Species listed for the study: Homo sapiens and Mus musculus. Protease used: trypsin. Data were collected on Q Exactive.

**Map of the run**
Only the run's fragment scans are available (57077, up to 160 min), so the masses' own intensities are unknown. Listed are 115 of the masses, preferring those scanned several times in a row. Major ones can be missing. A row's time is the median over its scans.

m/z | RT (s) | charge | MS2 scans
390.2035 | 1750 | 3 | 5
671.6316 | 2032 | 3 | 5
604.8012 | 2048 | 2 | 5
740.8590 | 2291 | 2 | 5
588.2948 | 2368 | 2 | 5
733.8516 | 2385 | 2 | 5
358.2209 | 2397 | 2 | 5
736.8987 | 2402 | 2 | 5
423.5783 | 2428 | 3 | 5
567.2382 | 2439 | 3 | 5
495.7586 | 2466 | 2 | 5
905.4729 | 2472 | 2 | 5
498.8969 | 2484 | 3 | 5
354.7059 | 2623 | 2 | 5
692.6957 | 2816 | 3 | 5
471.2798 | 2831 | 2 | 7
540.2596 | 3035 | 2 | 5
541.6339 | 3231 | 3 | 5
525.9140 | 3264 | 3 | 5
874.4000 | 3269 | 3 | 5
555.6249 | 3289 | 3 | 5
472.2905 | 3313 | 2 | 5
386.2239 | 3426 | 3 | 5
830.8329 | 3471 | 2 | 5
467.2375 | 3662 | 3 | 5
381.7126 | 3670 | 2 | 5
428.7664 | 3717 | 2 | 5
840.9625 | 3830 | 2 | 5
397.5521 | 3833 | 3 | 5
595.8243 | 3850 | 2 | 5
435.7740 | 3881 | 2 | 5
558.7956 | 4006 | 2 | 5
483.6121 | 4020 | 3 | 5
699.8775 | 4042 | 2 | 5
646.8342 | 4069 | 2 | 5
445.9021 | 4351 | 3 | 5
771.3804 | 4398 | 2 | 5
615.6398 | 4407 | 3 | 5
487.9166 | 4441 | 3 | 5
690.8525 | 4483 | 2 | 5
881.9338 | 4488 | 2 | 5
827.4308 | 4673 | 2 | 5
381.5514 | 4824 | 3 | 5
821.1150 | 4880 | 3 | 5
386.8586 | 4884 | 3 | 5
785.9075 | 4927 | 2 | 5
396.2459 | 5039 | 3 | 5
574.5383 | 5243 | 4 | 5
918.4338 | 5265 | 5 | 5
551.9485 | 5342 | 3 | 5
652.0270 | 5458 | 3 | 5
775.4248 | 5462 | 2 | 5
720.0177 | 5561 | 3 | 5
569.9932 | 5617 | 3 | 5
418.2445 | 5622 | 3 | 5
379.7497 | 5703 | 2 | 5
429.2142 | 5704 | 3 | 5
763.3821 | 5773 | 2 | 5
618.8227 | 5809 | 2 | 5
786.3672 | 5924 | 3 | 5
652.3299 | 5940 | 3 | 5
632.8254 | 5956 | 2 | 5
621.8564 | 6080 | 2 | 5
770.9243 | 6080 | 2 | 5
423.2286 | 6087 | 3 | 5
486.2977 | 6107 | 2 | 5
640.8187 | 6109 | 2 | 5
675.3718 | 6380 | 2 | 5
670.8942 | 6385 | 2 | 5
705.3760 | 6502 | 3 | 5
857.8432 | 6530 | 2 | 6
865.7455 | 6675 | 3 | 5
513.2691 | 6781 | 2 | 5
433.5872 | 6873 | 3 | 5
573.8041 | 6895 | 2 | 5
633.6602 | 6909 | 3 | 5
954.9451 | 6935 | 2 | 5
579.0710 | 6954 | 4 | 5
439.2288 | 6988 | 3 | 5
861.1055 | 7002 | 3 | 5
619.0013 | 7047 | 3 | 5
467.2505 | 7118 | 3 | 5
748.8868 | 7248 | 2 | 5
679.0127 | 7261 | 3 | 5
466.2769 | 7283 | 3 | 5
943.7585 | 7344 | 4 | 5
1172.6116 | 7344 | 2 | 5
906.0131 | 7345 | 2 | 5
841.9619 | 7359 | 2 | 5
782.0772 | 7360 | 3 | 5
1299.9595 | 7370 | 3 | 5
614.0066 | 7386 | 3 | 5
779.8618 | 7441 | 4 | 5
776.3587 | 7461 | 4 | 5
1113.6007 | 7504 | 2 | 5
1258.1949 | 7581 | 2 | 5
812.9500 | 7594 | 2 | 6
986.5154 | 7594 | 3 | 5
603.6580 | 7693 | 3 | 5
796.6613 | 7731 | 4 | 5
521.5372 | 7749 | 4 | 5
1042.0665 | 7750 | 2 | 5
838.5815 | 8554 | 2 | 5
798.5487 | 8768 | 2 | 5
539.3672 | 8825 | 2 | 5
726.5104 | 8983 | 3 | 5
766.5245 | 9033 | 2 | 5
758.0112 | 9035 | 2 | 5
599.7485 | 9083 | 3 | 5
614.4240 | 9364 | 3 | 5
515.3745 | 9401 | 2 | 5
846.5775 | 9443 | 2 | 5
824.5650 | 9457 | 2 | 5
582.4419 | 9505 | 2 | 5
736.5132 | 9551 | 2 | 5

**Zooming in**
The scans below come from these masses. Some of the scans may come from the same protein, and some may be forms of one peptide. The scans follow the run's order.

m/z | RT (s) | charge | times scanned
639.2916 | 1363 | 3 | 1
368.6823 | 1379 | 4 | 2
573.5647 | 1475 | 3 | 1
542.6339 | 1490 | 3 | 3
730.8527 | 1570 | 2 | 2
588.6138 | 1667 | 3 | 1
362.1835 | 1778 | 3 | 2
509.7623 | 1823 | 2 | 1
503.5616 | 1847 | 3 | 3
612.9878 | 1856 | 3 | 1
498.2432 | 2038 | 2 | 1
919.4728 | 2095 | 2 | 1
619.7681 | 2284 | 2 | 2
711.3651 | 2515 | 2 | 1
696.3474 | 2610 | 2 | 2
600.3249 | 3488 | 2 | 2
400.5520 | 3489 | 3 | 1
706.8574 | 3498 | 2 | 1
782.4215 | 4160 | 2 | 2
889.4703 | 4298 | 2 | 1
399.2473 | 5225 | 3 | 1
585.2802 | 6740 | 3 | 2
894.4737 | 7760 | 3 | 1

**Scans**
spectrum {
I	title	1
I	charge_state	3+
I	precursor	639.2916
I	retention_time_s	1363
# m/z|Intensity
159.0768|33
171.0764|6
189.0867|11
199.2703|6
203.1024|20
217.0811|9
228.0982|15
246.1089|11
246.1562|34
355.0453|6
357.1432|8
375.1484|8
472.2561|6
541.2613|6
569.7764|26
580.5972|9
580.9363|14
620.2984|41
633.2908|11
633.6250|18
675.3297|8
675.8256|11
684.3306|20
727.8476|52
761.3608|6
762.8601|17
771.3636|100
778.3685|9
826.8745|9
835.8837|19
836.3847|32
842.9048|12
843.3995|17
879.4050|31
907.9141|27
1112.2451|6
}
Hits:
1) TGSESSQTGTSTTSSRN[+0.9840]AR (98%)
From: Eukaryotic translation initiation factor 4B (EIF4B, P23588)
Interpreted peaks:
y2	246.1562
y10 2+	541.2613
y11 2+	569.7764
y12 2+	620.2984
y13 2+	684.3306
y14 2+	727.8476
y15 2+	771.3636
y16 2+	835.8837
y17 2+	879.4050
y18 2+	907.9141
b2	159.0768
b3	246.1089
b4	375.1484
y13-H2O 2+	675.3297
y16-H2O 2+	826.8745
b3-H2O	228.0982
b4-H2O	357.1432
precursor-H2O 3+	633.2908
int. TS-H2O	171.0764
int. TS	189.0867
int. TT	203.1024
int. SE	217.0811
precursor-H2O 3+ M+1	633.6250
y13-H2O 2+ M+1	675.8256
y16 2+ M+1	836.3847

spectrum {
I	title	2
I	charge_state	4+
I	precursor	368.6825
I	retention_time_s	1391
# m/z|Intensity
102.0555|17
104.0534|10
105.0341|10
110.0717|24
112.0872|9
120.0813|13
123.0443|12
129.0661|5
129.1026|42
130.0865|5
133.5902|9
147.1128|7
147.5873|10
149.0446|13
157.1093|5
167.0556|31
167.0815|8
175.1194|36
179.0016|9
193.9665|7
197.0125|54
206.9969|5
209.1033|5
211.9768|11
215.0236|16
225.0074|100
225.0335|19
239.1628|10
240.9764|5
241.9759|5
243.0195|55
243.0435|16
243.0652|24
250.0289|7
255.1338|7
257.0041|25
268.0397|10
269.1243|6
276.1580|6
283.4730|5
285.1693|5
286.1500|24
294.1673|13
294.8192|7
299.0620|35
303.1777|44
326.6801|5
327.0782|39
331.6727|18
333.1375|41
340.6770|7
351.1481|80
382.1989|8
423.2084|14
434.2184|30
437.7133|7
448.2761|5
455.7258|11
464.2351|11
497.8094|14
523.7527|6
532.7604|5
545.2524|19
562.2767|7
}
Hits:
1) RHEKETEQMQR (99%)
From: STE20-like serine/threonine-protein kinase (SLK, Q9H2G2)
Interpreted peaks:
y1	175.1194
y2	303.1777
y3	434.2184
y4	562.2767
b2	294.1673
b2 2+	147.5873
b3	423.2084
b4 2+	276.1580
b5 2+	340.6770
b7 2+	455.7258
y1-H2O	157.1093
y2-H2O	285.1693
y2-NH3	286.1500
y4-NH3	545.2524
b5-H2O 2+	331.6727
b6-H2O 2+	382.1989
immonium E	102.0555
immonium M	104.0534
immonium H	110.0717
immonium R-NH3	112.0872

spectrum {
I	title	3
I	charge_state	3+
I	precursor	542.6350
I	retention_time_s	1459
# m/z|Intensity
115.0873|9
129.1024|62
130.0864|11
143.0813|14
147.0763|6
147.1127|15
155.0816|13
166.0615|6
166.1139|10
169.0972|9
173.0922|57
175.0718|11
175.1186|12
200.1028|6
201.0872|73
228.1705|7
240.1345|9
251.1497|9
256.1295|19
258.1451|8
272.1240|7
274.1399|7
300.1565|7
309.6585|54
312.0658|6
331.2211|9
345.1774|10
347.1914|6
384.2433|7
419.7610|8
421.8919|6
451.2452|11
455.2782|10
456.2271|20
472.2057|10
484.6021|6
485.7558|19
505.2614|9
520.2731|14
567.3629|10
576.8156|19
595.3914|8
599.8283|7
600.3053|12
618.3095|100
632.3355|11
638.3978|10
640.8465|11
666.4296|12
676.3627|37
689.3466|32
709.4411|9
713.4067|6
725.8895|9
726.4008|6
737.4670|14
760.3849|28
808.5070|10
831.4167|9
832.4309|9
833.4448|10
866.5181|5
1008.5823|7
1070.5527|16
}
Hits:
1) RKSPGVAAAVAEDGGLK (55%)
From: DCN1-like protein 5 (DCUN1D5, Q9BTE7), if the peptide is right
Interpreted peaks:
y1	147.1127
y6	618.3095
y6 2+	309.6585
y7	689.3466
y7 2+	345.1774
y1-H2O	129.1024
y1-NH3	130.0864
y16-H2O 2+	726.4008
int. VAE	300.1565

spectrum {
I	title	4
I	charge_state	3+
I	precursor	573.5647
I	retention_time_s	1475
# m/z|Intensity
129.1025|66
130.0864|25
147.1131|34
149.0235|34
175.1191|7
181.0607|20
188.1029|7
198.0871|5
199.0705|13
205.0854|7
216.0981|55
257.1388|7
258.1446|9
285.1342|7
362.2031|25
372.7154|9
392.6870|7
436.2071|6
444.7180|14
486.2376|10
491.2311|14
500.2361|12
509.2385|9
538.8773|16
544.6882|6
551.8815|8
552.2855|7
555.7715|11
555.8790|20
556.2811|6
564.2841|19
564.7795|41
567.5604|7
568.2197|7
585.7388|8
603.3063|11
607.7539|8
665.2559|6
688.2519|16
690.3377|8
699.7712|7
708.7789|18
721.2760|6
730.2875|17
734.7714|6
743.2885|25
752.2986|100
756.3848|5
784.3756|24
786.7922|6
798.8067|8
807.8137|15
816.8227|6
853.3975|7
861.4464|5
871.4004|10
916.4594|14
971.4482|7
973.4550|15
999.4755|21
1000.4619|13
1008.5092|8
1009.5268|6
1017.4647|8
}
Hits:
1) SQSSDTEQQSPTSGGGK, carrying a calcium ion in place of two protons (+37.947 Da) at an undetermined site (40%)
From: Eukaryotic translation initiation factor 4B (EIF4B, P23588), if the peptide is right
Interpreted peaks:
y1	147.1131
y7	603.3063
y8	690.3377
y12 2+	607.7539
y13 2+	665.2559
y14 2+	708.7789
y15 2+	752.2986
b2	216.0981
y1-H2O	129.1025
y1-NH3	130.0864
y14-H2O 2+	699.7712
y15-H2O 2+	743.2885
y16-NH3 2+	807.8137
b2-H2O	198.0871
b2-NH3	199.0705
a2	188.1029
precursor-H2O 3+	567.5604

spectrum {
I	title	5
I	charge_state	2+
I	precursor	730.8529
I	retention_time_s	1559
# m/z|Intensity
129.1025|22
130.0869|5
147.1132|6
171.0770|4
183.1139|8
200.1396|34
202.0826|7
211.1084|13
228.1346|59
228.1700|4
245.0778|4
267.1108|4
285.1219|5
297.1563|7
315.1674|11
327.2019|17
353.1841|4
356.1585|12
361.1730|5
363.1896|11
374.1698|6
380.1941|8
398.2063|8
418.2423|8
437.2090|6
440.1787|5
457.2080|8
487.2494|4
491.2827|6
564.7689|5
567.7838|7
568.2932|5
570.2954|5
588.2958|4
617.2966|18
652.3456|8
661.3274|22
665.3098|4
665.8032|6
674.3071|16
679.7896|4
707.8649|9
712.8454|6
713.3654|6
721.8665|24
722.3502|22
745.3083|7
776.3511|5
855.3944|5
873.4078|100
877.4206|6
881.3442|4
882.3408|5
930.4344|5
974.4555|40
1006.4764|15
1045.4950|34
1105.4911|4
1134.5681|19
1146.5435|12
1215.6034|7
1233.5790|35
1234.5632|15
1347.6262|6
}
Hits:
1) INSTATPDQDRDK (99%)
From: STE20-like serine/threonine-protein kinase (SLK, Q9H2G2)
Interpreted peaks:
y1	147.1132
y3	418.2423
y5	661.3274
y6	776.3511
y7	873.4078
y7 2+	437.2090
y8	974.4555
y9	1045.4950
y10	1146.5435
y11	1233.5790
y11 2+	617.2966
y12	1347.6262
y12 2+	674.3071
b2	228.1346
b3	315.1674
b5	487.2494
b6	588.2958
y1-H2O	129.1025
y1-NH3	130.0869
y7-H2O	855.3944
y10-H2O 2+	564.7689
y12-H2O 2+	665.3098
y12-NH3 2+	665.8032
b2-NH3	211.1084
b3-H2O	297.1563
b4-H2O	398.2063
b6-H2O	570.2954
a2	200.1396
int. NS	202.0826
int. STAT	361.1730
int. NSTA	374.1698

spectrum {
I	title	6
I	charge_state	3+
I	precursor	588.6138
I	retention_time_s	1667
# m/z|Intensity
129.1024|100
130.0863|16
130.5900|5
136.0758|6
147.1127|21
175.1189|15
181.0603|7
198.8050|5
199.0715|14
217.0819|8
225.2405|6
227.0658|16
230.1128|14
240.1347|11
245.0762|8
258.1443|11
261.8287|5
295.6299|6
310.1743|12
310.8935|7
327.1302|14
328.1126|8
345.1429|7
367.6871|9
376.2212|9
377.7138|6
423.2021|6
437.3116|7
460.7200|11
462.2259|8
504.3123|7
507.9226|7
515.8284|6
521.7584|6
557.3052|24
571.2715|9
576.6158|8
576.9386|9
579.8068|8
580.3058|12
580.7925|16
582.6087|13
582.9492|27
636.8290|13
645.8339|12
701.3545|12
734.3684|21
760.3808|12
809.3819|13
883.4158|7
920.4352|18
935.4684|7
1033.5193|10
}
Hits:
1) EDTQEKLGEDDKTQK (99%)
From: STE20-like serine/threonine-protein kinase (SLK, Q9H2G2)
Interpreted peaks:
y1	147.1127
y3	376.2212
y4	504.3123
y5 2+	310.1743
y6	734.3684
y6 2+	367.6871
y8	920.4352
y8 2+	460.7200
y9	1033.5193
y11 2+	645.8339
y13 2+	760.3808
b2	245.0762
y1-H2O	129.1024
y1-NH3	130.0863
y2-NH3	258.1443
y7-H2O 2+	423.2021
y11-H2O 2+	636.8290
y12-NH3 2+	701.3545
y14-NH3 2+	809.3819
b2-H2O	227.0658
b3-H2O	328.1126
b8-H2O	883.4158
a2	217.0819
precursor-H2O 3+	582.6087
precursor-NH3 3+	582.9492
int. TQ	230.1128
int. DTQ-H2O	327.1302
int. DTQ	345.1429

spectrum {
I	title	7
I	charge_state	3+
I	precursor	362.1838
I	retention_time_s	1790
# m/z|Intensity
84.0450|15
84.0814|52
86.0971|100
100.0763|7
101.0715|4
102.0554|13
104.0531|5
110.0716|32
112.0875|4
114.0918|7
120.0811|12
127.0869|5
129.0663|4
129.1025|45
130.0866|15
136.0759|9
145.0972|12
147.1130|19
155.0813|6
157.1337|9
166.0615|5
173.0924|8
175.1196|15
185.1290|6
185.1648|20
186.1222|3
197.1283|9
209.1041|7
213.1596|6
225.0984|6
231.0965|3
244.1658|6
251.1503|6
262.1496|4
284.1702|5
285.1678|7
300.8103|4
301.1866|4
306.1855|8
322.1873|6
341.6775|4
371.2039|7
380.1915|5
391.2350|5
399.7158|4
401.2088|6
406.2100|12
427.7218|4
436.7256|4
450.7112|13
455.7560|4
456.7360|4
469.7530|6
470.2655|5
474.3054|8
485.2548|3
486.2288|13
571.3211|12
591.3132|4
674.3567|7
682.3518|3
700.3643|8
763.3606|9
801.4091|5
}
Hits:
1) ATTHEIMGPK (40%)
2) KSEASSEFAK as its M+1 isotope (20%)
The evidence is split between these peptides.
From: Phosphatidylinositol-binding clathrin assembly protein (PICALM, Q13492), if the peptide is right
Interpreted peaks, assuming the first:
y1	147.1130
y2	244.1658
y3	301.1866
y6	674.3567
y7 2+	406.2100
y8 2+	456.7360
b2	173.0924
y1-H2O	129.1025
y1-NH3	130.0866
b2-H2O	155.0813
a2	145.0972
int. HEI	380.1915
immonium E-H2O	84.0450
immonium K-NH3	84.0814
immonium L/I	86.0971
immonium E	102.0554
immonium M	104.0531
immonium H	110.0716

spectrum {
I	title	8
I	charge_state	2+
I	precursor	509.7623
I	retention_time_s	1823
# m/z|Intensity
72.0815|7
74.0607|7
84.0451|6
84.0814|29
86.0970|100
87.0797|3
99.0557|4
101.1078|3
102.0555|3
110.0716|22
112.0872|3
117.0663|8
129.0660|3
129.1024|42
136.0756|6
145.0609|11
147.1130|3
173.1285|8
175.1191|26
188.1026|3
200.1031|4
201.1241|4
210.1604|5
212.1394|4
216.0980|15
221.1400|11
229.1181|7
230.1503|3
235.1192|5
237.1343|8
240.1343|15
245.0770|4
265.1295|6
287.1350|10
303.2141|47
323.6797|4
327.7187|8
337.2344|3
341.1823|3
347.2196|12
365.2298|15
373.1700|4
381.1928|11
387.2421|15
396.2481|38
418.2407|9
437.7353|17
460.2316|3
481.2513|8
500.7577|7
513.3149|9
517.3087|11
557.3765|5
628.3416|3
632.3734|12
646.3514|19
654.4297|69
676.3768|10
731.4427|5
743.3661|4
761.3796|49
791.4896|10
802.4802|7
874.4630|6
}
Hits:
1) GSIDEVDKR (99%)
From: 26S proteasome non-ATPase regulatory subunit 13 (PSMD13, Q9UNM6)
Interpreted peaks:
y1	175.1191
y2	303.2141
y3	418.2407
y4	517.3087
y5	646.3514
y5 2+	323.6797
y6	761.3796
y6 2+	381.1928
y7	874.4630
y7 2+	437.7353
y8 2+	481.2513
b2	145.0609
b4	373.1700
y5-H2O	628.3416
y6-H2O	743.3661
b3-H2O	240.1343
a2	117.0663
a3	230.1503
precursor-H2O 2+	500.7577
int. SI-CO	173.1285
int. SI	201.1241
int. ID	229.1181
int. DE	245.0770
immonium V	72.0815
immonium E-H2O	84.0451
immonium K-NH3	84.0814
immonium L/I	86.0970
immonium K	101.1078
immonium E	102.0555
immonium R-NH3	112.0872

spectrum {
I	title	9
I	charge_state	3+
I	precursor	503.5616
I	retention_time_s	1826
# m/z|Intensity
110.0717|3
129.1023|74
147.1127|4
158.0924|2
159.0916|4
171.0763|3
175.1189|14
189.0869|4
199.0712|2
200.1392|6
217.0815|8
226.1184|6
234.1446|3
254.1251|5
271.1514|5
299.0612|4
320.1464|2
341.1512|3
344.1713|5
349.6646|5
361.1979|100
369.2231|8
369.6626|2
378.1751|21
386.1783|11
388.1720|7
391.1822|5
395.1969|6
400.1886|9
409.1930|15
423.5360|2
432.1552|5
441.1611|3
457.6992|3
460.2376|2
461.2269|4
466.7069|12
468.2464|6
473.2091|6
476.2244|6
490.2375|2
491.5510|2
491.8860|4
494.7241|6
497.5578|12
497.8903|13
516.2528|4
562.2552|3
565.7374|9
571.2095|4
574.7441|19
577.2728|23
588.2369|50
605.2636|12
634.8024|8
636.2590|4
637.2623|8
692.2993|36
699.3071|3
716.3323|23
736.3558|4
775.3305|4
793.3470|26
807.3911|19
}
Hits:
1) NRDSDKTDTDWR (99%)
From: Eukaryotic translation initiation factor 4B (EIF4B, P23588)
Interpreted peaks:
y1	175.1189
y2	361.1979
y3	476.2244
y4	577.2728
y5	692.2993
y6	793.3470
y7 2+	461.2269
y9 2+	562.2552
b2	271.1514
b3	386.1783
b4	473.2091
b5	588.2369
b6	716.3323
b7 2+	409.1930
b8 2+	466.7069
b10 2+	574.7441
y1-NH3	158.0924
y2-NH3	344.1713
y6-H2O	775.3305
y6-H2O 2+	388.1720
b2-NH3	254.1251
b5-NH3	571.2095
b6-NH3	699.3071
b6-H2O 2+	349.6646
b7-H2O 2+	400.1886
b8-H2O 2+	457.6992
b10-H2O 2+	565.7374
precursor-H2O 3+	497.5578
precursor-NH3 3+	497.8903
int. TD-CO	189.0869
int. TD-H2O	199.0712
int. TD	217.0815
immonium W	159.0916

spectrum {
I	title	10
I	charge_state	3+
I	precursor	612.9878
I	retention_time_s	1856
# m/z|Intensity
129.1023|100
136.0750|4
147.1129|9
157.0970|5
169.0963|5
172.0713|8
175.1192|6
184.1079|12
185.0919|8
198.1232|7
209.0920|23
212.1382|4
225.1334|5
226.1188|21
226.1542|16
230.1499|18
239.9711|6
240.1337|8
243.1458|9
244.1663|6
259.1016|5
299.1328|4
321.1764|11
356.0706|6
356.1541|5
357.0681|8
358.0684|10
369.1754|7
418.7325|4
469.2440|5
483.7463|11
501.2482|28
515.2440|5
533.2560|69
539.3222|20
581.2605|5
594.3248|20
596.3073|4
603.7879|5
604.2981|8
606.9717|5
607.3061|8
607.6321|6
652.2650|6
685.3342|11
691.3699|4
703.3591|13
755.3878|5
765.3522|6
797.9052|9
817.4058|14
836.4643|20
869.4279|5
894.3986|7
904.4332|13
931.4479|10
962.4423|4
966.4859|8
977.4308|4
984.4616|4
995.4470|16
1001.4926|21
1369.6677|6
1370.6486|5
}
Hits:
1) NKPKPAAEPSNGIPDSSK (99%)
From: Spermatogenesis-associated serine-rich protein 2 (SPATS2, Q86XZ4)
Interpreted peaks:
y1	147.1129
y3	321.1764
y5	533.2560
y7	703.3591
y8	817.4058
y9	904.4332
y10	1001.4926
y10 2+	501.2482
y14	1369.6677
y14 2+	685.3342
y16 2+	797.9052
b2	243.1458
b8	836.4643
b8 2+	418.7325
b12 2+	596.3073
y1-H2O	129.1023
y5-H2O	515.2440
y10-NH3	984.4616
b2-H2O	225.1334
b2-NH3	226.1188
precursor-H2O 3+	606.9717
precursor-NH3 3+	607.3061
int. PAA	240.1337
int. SNG	259.1016
int. PSN	299.1328
int. PSNG	356.1541
int. PAAE	369.1754
int. PSNGI	469.2440
int. PKPAAE	594.3248

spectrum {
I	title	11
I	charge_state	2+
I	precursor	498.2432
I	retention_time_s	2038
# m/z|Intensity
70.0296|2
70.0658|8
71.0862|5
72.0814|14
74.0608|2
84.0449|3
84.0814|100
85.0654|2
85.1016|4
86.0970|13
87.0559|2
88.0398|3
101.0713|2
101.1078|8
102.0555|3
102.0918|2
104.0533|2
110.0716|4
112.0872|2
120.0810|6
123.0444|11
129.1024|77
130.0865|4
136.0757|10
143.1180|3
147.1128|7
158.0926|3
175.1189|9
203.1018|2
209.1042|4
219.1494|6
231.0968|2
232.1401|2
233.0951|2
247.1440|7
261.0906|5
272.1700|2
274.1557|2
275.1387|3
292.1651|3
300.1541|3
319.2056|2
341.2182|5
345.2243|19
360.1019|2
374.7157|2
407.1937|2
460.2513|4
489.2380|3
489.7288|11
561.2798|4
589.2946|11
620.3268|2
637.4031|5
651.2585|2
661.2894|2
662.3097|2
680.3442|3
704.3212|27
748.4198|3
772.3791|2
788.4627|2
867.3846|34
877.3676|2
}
Hits:
1) KYDEDLGR (99%)
From: Spermatogenesis-associated serine-rich protein 2 (SPATS2, Q86XZ4)
Interpreted peaks:
y1	175.1189
y2	232.1401
y3	345.2243
y4	460.2513
y5	589.2946
y6	704.3212
y7	867.3846
b2	292.1651
b3	407.1937
b5	651.2585
y1-NH3	158.0926
b2-H2O	274.1557
b2-NH3	275.1387
a1	101.1078
precursor-H2O 2+	489.2380
precursor-NH3 2+	489.7288
int. DED	360.1019
immonium E-H2O	84.0449
immonium K-NH3	84.0814
immonium L/I	86.0970
immonium D	88.0398
immonium E	102.0555
immonium R-NH3	112.0872
immonium Y	136.0757

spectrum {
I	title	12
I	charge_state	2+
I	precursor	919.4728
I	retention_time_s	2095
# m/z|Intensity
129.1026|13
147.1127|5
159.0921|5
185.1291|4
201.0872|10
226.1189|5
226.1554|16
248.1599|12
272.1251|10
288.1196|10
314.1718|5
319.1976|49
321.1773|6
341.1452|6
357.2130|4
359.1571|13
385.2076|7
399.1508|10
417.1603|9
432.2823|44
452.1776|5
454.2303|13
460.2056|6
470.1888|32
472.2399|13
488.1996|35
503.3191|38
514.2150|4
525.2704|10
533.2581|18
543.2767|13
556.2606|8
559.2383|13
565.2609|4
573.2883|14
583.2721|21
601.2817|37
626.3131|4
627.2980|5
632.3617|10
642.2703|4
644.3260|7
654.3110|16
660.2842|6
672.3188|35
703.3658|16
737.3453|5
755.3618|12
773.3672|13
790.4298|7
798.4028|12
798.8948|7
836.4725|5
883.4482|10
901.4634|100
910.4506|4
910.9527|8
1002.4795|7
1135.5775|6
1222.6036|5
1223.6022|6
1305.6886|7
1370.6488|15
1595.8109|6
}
Compared with scan 10, the neutral mass is about 0.99 Da heavier. Recurring here: that scan's b8, y1, y3, y5 and y7. Moved by the same mass, divided by the ion's charge: that scan's y10 to 1002.4795, y14 to 1370.6488, y16 2+ to 798.4028.
Hits:
1) NKPKPAAEPSN[+0.9840]GIPDSSK (65%)
From: Spermatogenesis-associated serine-rich protein 2 (SPATS2, Q86XZ4), if the peptide is right
Interpreted peaks:
y1	147.1127
y3	321.1773
y5	533.2581
y7	703.3658
y10	1002.4795
y14	1370.6488
y16	1595.8109
y16 2+	798.4028
b8	836.4725
b11	1135.5775
b13	1305.6886
y1-H2O	129.1026
b2-NH3	226.1189
precursor-NH3 2+	910.9527

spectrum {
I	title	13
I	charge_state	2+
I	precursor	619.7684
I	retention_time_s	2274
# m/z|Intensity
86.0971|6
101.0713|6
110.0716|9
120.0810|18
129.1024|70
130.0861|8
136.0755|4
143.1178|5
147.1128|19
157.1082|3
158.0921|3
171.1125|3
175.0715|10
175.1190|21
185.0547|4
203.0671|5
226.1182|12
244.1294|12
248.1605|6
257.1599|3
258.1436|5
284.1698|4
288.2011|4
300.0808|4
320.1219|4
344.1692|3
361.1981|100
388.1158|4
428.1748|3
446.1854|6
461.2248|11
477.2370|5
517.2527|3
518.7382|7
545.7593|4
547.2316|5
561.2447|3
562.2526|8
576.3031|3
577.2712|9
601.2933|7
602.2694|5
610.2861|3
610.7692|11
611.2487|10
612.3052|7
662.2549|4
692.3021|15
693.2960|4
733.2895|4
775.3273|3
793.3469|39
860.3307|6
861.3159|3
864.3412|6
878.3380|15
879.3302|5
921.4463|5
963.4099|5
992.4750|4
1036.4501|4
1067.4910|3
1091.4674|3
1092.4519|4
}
Relative to scan 9, this peptide measures about 270.14 Da lighter. Recurring here: scan 9's y1, y2, y4, y5, y6, y7 2+ and y9 2+. Moved by the same mass: that scan's b4 to 203.0671 (b2 here), b6 to 446.1854 (b4 here).
Hits:
1) DSDKTDTDWR (99%)
From: Eukaryotic translation initiation factor 4B (EIF4B, P23588)
Interpreted peaks:
y1	175.1190
y2	361.1981
y4	577.2712
y5	692.3021
y6	793.3469
y7	921.4463
y7 2+	461.2248
y8 2+	518.7382
y9 2+	562.2526
b2	203.0671
b4	446.1854
b5	547.2316
b6	662.2549
b8	878.3380
y1-H2O	157.1082
y1-NH3	158.0921
y2-NH3	344.1692
y6-H2O	775.3273
b2-H2O	185.0547
b3-H2O	300.0808
b4-H2O	428.1748
b8-H2O	860.3307
b8-NH3	861.3159
a2	175.0715
precursor-H2O 2+	610.7692
precursor-NH3 2+	611.2487
int. DK	244.1294

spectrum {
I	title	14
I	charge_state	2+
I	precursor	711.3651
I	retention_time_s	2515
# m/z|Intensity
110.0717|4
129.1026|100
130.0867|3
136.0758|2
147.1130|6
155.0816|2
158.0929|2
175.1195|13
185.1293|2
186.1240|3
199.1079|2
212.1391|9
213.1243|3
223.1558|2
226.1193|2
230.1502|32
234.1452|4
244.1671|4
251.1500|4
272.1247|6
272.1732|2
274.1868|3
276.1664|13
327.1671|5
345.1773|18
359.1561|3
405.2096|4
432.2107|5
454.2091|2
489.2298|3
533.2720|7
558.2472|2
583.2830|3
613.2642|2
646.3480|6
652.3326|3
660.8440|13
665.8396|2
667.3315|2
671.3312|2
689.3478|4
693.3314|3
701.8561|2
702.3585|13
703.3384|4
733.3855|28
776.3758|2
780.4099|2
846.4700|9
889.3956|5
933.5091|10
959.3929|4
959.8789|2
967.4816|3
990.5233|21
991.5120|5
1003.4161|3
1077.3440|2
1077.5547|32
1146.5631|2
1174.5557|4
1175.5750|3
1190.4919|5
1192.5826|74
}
Hits:
1) TKDSGSISLQETR (99%)
From: STE20-like serine/threonine-protein kinase (SLK, Q9H2G2)
Interpreted peaks:
y1	175.1195
y2	276.1664
y3	405.2096
y4	533.2720
y5	646.3480
y6	733.3855
y7	846.4700
y8	933.5091
y9	990.5233
y10	1077.5547
y11	1192.5826
y12 2+	660.8440
b2	230.1502
b3	345.1773
b4	432.2107
b5	489.2298
b7	689.3478
b8	776.3758
b11	1146.5631
y1-NH3	158.0929
y12-NH3 2+	652.3326
b2-H2O	212.1391
b2-NH3	213.1243
b3-H2O	327.1671
b6-H2O	558.2472
b7-H2O	671.3312
precursor-H2O 2+	702.3585
int. QET	359.1561

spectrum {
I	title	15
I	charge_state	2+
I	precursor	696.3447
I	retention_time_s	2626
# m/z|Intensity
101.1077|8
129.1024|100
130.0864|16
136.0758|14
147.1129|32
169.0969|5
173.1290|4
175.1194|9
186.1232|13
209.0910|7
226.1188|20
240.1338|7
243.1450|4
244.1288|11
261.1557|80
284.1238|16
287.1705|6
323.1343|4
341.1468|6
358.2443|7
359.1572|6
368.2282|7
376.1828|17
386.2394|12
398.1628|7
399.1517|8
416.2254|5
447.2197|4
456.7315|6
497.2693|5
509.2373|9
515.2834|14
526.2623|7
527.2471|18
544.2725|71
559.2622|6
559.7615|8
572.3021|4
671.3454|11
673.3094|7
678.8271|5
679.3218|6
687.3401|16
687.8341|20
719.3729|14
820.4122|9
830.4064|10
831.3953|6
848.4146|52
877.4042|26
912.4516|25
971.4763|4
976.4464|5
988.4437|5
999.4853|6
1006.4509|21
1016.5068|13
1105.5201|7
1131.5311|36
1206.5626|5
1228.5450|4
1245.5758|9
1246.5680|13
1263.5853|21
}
Hits:
1) KGTVEGFEPADNK (99%)
From: Signal recognition particle 14 kDa protein (SRP14, P37108)
Interpreted peaks:
y1	147.1129
y2	261.1557
y3	376.1828
y4	447.2197
y5	544.2725
y6	673.3094
y8	877.4042
y9	1006.4509
y10	1105.5201
y11	1206.5626
y12	1263.5853
b2	186.1232
b3	287.1705
b4	386.2394
b5	515.2834
b6	572.3021
b7	719.3729
b8	848.4146
b10	1016.5068
b11	1131.5311
b12	1245.5758
y1-H2O	129.1024
y1-NH3	130.0864
y2-H2O	243.1450
y2-NH3	244.1288
y3-NH3	359.1572
y5-H2O	526.2623
y5-NH3	527.2471
y9-H2O	988.4437
y12-NH3	1246.5680
b2-NH3	169.0969
b4-H2O	368.2282
b5-H2O	497.2693
b8-H2O	830.4064
b8-NH3	831.3953
b10-NH3	999.4853
b12-NH3	1228.5450
a1	101.1077
a4	358.2443
precursor-H2O 2+	687.3401
precursor-NH3 2+	687.8341
int. PAD	284.1238

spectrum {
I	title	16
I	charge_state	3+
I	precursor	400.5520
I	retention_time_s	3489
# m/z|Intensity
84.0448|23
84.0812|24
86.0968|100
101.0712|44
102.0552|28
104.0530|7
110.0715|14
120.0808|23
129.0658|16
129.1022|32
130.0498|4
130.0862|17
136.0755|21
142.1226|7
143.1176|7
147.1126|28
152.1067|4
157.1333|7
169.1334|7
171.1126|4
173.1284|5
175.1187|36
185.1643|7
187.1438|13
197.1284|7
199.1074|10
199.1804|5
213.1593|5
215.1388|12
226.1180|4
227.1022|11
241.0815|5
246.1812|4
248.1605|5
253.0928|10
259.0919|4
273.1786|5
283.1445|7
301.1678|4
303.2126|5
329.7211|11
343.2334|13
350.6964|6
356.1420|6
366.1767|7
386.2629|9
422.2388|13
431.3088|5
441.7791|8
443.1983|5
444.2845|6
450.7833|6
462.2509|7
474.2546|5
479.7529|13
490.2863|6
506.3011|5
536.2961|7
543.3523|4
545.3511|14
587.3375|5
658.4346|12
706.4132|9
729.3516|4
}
Hits:
1) GAIDHYVTPVK (99%)
From: Large ribosomal subunit protein uL16m (MRPL16, Q9NX20)
Interpreted peaks:
y1	147.1126
y2	246.1812
y3	343.2334
y4	444.2845
y5	543.3523
y6	706.4132
y7 2+	422.2388
y8 2+	479.7529
y9 2+	536.2961
b2	129.0658
y1-H2O	129.1022
y1-NH3	130.0862
a2	101.0712
int. PV-CO	169.1334
int. TP-CO	171.1126
int. PV	197.1284
int. TP	199.1074
int. DH	253.0928
int. IDH	366.1767
immonium K-NH3	84.0812
immonium L/I	86.0968
immonium H	110.0715
immonium Y	136.0755

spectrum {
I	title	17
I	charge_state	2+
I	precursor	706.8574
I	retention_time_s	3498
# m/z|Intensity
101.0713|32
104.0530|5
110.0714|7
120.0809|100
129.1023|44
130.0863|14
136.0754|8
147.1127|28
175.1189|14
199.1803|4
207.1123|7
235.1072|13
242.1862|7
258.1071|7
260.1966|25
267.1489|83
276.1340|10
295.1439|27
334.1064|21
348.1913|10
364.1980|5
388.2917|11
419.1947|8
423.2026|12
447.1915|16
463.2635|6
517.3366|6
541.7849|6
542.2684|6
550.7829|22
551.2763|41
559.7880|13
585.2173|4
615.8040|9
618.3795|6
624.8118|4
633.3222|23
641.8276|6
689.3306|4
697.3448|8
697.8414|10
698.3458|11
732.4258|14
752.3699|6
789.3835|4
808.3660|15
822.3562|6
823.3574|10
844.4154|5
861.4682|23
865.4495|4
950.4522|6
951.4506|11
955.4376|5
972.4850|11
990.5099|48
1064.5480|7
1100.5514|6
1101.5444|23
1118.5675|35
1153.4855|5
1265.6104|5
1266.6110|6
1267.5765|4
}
Hits:
1) FFQEENTEKLK (99%)
From: 26S proteasome non-ATPase regulatory subunit 12 (PSMD12, O00232)
Interpreted peaks:
y1	147.1127
y2	260.1966
y3	388.2917
y4	517.3366
y5	618.3795
y6	732.4258
y7	861.4682
y8	990.5099
y9	1118.5675
y9 2+	559.7880
y10 2+	633.3222
b2	295.1439
b3	423.2026
b10	1266.6110
y1-H2O	129.1023
y1-NH3	130.0863
y2-H2O	242.1862
y9-H2O	1100.5514
y9-NH3	1101.5444
y9-H2O 2+	550.7829
y9-NH3 2+	551.2763
y10-NH3 2+	624.8118
a2	267.1489
precursor-NH3 2+	698.3458
int. QE	258.1071
int. FQ	276.1340
immonium Q	101.0713
immonium F	120.0809

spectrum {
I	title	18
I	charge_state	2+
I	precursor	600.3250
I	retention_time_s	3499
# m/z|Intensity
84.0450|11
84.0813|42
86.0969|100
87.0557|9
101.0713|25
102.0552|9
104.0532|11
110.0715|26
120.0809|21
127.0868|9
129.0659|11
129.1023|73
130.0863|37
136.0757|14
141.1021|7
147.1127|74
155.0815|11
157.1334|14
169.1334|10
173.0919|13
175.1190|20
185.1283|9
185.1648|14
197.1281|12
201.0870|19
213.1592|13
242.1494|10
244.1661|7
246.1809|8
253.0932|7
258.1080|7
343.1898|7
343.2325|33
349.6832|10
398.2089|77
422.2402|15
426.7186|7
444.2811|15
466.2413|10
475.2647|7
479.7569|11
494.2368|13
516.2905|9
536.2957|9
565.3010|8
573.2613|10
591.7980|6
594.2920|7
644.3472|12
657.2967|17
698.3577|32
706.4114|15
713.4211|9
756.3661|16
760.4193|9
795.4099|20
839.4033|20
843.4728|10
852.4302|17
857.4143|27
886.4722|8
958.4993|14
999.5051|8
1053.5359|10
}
The same neutral mass as scan 16, at another charge and at about the same time. Shared peaks include scan 16's y1, y2, y3, y4, y6, y7 2+, y8 2+ and y9 2+.
Hits:
1) GAIDHYVTPVK (99%)
From: Large ribosomal subunit protein uL16m (MRPL16, Q9NX20)
Interpreted peaks:
y1	147.1127
y2	246.1809
y3	343.2325
y4	444.2811
y6	706.4114
y7	843.4728
y7 2+	422.2402
y8	958.4993
y8 2+	479.7569
y9 2+	536.2957
b2	129.0659
b3	242.1494
b5	494.2368
b6	657.2967
b7	756.3661
b8	857.4143
b10	1053.5359
y1-H2O	129.1023
y1-NH3	130.0863
b8-H2O	839.4033
a2	101.0713
a5	466.2413
int. AI-CO	157.1334
int. PV-CO	169.1334
int. AI	185.1283
int. PV	197.1281
int. DH	253.0932
immonium K-NH3	84.0813
immonium L/I	86.0969
immonium H	110.0715
immonium Y	136.0757
Looks chimeric with: AEFGPPGPGAGSR/2 at m/z 600.29, with y1 175.1190, b2 201.0870, y8 698.3577, y9 795.4099, y10 852.4302, y11 999.5051

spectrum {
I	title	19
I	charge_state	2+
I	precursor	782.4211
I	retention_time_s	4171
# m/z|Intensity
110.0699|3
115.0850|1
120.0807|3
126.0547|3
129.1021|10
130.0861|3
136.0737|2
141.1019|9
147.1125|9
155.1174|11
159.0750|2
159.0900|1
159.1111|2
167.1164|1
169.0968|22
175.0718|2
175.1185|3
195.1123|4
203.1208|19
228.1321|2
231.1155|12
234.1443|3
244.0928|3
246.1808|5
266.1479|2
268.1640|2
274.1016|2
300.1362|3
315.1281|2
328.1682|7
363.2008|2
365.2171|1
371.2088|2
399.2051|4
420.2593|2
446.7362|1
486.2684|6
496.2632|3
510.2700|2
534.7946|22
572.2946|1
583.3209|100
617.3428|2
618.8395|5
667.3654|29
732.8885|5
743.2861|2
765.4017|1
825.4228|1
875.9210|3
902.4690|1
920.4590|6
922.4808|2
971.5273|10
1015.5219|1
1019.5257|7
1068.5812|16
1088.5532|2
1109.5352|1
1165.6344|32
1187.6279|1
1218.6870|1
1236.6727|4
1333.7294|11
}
Hits:
1) VMPAPPPKENAWVK (99%)
From: Eukaryotic translation initiation factor 4B (EIF4B, P23588)
Interpreted peaks:
y1	147.1125
y2	246.1808
y5	617.3428
y8	971.5273
y8 2+	486.2684
y9	1068.5812
y9 2+	534.7946
y10	1165.6344
y10 2+	583.3209
y11	1236.6727
y11 2+	618.8395
y12	1333.7294
y12 2+	667.3654
y13 2+	732.8885
b2	231.1155
b3	328.1682
b4	399.2051
b5	496.2632
y1-H2O	129.1021
y1-NH3	130.0861
a2	203.1208
a4	371.2088
int. PA-CO	141.1019
int. PP-CO	167.1164
int. PA	169.0968
int. PP	195.1123
int. EN	244.0928
int. PAP	266.1479
int. MPA	300.1362
int. ENA	315.1281
int. PAPP	363.2008
int. PPPK	420.2593
immonium W	159.0900

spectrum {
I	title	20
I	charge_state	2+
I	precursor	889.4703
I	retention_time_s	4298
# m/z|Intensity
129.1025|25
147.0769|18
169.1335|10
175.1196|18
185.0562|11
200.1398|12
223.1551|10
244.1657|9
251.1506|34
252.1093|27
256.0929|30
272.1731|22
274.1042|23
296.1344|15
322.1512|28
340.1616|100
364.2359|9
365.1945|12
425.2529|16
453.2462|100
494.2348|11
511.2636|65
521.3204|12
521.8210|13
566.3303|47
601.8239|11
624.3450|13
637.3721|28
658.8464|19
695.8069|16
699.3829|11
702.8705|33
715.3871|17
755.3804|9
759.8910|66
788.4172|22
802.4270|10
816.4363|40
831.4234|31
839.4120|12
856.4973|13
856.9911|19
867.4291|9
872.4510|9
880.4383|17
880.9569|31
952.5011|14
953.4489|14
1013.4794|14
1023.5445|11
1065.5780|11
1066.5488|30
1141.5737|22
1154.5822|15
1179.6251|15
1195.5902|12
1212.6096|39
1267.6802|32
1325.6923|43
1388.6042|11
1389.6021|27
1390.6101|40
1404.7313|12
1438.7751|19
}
Hits:
1) TTHLIAKEEMIHNLQ (99%)
From: 26S proteasome non-ATPase regulatory subunit 12 (PSMD12, O00232)
Interpreted peaks:
y1	147.0769
y4	511.2636
y5	624.3450
y6	755.3804
y8	1013.4794
y9	1141.5737
y10	1212.6096
y11	1325.6923
y12	1438.7751
y13 2+	788.4172
b3	340.1616
b4	453.2462
b5	566.3303
b6	637.3721
b9	1023.5445
b10	1154.5822
b11	1267.6802
b12	1404.7313
b12 2+	702.8705
b13 2+	759.8910
b14 2+	816.4363
y4-NH3	494.2348
y10-NH3	1195.5902
b3-H2O	322.1512
a4	425.2529
precursor-NH3 2+	880.9569
int. AK	200.1398
int. HL-CO	223.1551
int. HL	251.1506
int. HN	252.1093
int. HLI	364.2359
int. IHN	365.1945

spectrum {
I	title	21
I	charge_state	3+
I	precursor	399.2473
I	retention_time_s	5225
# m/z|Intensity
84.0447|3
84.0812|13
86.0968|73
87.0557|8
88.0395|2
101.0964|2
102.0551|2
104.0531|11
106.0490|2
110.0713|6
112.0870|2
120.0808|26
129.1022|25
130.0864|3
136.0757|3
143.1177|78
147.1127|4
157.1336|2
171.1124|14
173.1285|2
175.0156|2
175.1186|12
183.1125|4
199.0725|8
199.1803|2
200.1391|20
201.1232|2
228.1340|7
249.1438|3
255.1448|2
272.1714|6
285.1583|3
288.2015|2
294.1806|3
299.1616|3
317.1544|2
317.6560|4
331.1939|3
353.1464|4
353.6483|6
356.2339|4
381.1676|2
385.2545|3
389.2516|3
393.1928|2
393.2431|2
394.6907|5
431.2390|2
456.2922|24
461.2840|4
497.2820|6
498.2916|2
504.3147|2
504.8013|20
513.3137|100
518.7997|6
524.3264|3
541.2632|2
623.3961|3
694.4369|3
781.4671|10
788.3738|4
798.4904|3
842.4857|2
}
Hits:
1) GLNISAVRLPR (99%)
From: Eukaryotic translation initiation factor 4B (EIF4B, P23588)
Interpreted peaks:
y1	175.1186
y2	272.1714
y3	385.2545
y6 2+	356.2339
y7	798.4904
y8 2+	456.2922
y9 2+	513.3137
b2	171.1124
b3	285.1583
y2-NH3	255.1448
y4-NH3	524.3264
y5-NH3	623.3961
y6-NH3	694.4369
y7-NH3	781.4671
y9-NH3 2+	504.8013
a2	143.1177
precursor-H2O 3+	393.2431
int. IS-CO	173.1285
int. IS-H2O	183.1125
int. LN-CO	200.1391
int. IS	201.1232
int. LN	228.1340
immonium L/I	86.0968
immonium N	87.0557
immonium R-NH3	112.0870

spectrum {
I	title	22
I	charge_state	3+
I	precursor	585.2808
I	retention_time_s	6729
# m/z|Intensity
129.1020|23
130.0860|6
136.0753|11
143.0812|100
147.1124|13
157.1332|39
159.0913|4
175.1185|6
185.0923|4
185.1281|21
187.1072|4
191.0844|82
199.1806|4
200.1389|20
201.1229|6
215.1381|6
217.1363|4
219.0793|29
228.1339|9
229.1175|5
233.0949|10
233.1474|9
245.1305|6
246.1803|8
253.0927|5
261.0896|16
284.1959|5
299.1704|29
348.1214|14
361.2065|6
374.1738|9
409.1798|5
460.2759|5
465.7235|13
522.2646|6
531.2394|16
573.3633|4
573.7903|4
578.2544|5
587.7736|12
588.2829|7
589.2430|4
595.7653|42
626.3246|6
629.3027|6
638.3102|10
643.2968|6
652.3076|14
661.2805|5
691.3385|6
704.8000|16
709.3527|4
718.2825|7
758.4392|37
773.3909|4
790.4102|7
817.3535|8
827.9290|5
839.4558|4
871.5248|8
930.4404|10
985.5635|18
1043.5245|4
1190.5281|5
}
Hits:
1) SMEMLVEHQAHDILT (90%)
From: 26S proteasome non-ATPase regulatory subunit 13 (PSMD13, Q9UNM6)
Interpreted peaks:
y2	233.1474
b2	219.0793
b3	348.1214
b12 2+	704.8000
y2-H2O	215.1381
a2	191.0844
Looks chimeric with: AINIGQLVDVK/2 at m/z 585.35, with y1 147.1124, b2 185.1281, y2 246.1803, b3 299.1704, y3 361.2065, y4 460.2759, y5 573.3633, y7 758.4392, y8 871.5248, y9 985.5635

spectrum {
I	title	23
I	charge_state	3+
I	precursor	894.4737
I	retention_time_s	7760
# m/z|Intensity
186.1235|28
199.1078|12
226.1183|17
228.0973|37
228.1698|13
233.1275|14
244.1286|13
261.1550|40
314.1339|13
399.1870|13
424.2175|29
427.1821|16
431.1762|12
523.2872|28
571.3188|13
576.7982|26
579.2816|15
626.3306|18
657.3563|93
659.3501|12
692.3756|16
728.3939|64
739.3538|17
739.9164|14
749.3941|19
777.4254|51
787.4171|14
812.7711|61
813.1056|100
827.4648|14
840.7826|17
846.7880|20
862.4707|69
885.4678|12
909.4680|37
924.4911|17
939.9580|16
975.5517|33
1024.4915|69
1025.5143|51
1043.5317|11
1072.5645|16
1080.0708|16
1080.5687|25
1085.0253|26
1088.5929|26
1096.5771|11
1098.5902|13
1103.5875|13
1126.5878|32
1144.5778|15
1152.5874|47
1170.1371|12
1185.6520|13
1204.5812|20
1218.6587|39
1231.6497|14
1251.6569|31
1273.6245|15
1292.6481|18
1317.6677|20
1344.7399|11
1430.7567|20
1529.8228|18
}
Hits:
1) GSTPYGGVKLEDLIVKDGLTDVYNK (99%)
From: Acetyl-CoA acetyltransferase, mitochondrial (ACAT1, P24752)
Interpreted peaks:
y2	261.1550
y3	424.2175
y4	523.2872
y6	739.3538
y8	909.4680
y9	1024.4915
y10	1152.5874
y10 2+	576.7982
y11	1251.6569
y11 2+	626.3306
y20 2+	1088.5929
y21 2+	1170.1371
y22 2+	1218.6587
y22 3+	812.7711
b12	1204.5812
b13	1317.6677
b14	1430.7567
b15	1529.8228
b21 2+	1080.0708
y2-NH3	244.1286
b3-H2O	228.0973
y22 3+ M+1	813.1056
b21 2+ M+1	1080.5687

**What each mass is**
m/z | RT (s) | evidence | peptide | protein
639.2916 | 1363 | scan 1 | TGSESSQTGTSTTSSRN[+0.9840]AR | EIF4B
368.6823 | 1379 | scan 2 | RHEKETEQMQR | SLK
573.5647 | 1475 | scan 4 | SQSSDTEQQSPTSGGGK with a calcium ion in place of two protons (+37.947 Da) (unlocalised) (only a guess) | EIF4B, if the peptide is right
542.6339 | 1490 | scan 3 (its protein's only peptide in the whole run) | RKSPGVAAAVAEDGGLK (uncertain) | DCUN1D5, if the peptide is right (rests on one peptide)
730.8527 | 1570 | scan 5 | INSTATPDQDRDK | SLK
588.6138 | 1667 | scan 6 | EDTQEKLGEDDKTQK | SLK
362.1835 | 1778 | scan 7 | ATTHEIMGPK (only a guess) | PICALM, if the peptide is right
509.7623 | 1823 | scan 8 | GSIDEVDKR | PSMD13
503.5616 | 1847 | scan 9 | NRDSDKTDTDWR | EIF4B
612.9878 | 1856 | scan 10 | NKPKPAAEPSNGIPDSSK | SPATS2
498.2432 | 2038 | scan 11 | KYDEDLGR | SPATS2
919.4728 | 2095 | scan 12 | NKPKPAAEPSN[+0.9840]GIPDSSK (uncertain) | SPATS2, if the peptide is right
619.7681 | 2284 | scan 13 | DSDKTDTDWR | EIF4B
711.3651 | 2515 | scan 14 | TKDSGSISLQETR | SLK
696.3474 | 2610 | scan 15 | KGTVEGFEPADNK | SRP14
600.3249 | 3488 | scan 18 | GAIDHYVTPVK | MRPL16
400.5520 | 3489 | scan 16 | GAIDHYVTPVK | MRPL16
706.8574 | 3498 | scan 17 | FFQEENTEKLK | PSMD12
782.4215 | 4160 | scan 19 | VMPAPPPKENAWVK | EIF4B
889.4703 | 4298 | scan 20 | TTHLIAKEEMIHNLQ | PSMD12
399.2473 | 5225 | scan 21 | GLNISAVRLPR | EIF4B
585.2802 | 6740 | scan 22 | SMEMLVEHQAHDILT | PSMD13
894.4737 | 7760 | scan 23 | GSTPYGGVKLEDLIVKDGLTDVYNK | ACAT1

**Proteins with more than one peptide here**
- Scans 1, 9, 13, 19 and 21: 5 peptides of Eukaryotic translation initiation factor 4B (EIF4B, P23588). These scans cover residues 118-128, 189-200, 420-438 and 473-486 of its 611 residues. Scan 4 may belong here too.
- Scans 2, 5, 6 and 14: 4 peptides of STE20-like serine/threonine-protein kinase (SLK, Q9H2G2). These scans cover residues 525-539, 774-786, 1041-1051 and 1092-1104 of its 1235 residues.
- Scans 8 and 22: 2 peptides of 26S proteasome non-ATPase regulatory subunit 13 (PSMD13, Q9UNM6). These scans cover residues 322-330 and 362-376 of its 376 residues.
- Scans 10 and 11: 2 peptides of Spermatogenesis-associated serine-rich protein 2 (SPATS2, Q86XZ4). These scans cover residues 94-111 and 343-350 of its 545 residues. Scan 12 may belong here too.
- Scans 17 and 20: 2 peptides of 26S proteasome non-ATPase regulatory subunit 12 (PSMD12, O00232). These scans cover residues 213-223 and 442-456 of its 456 residues.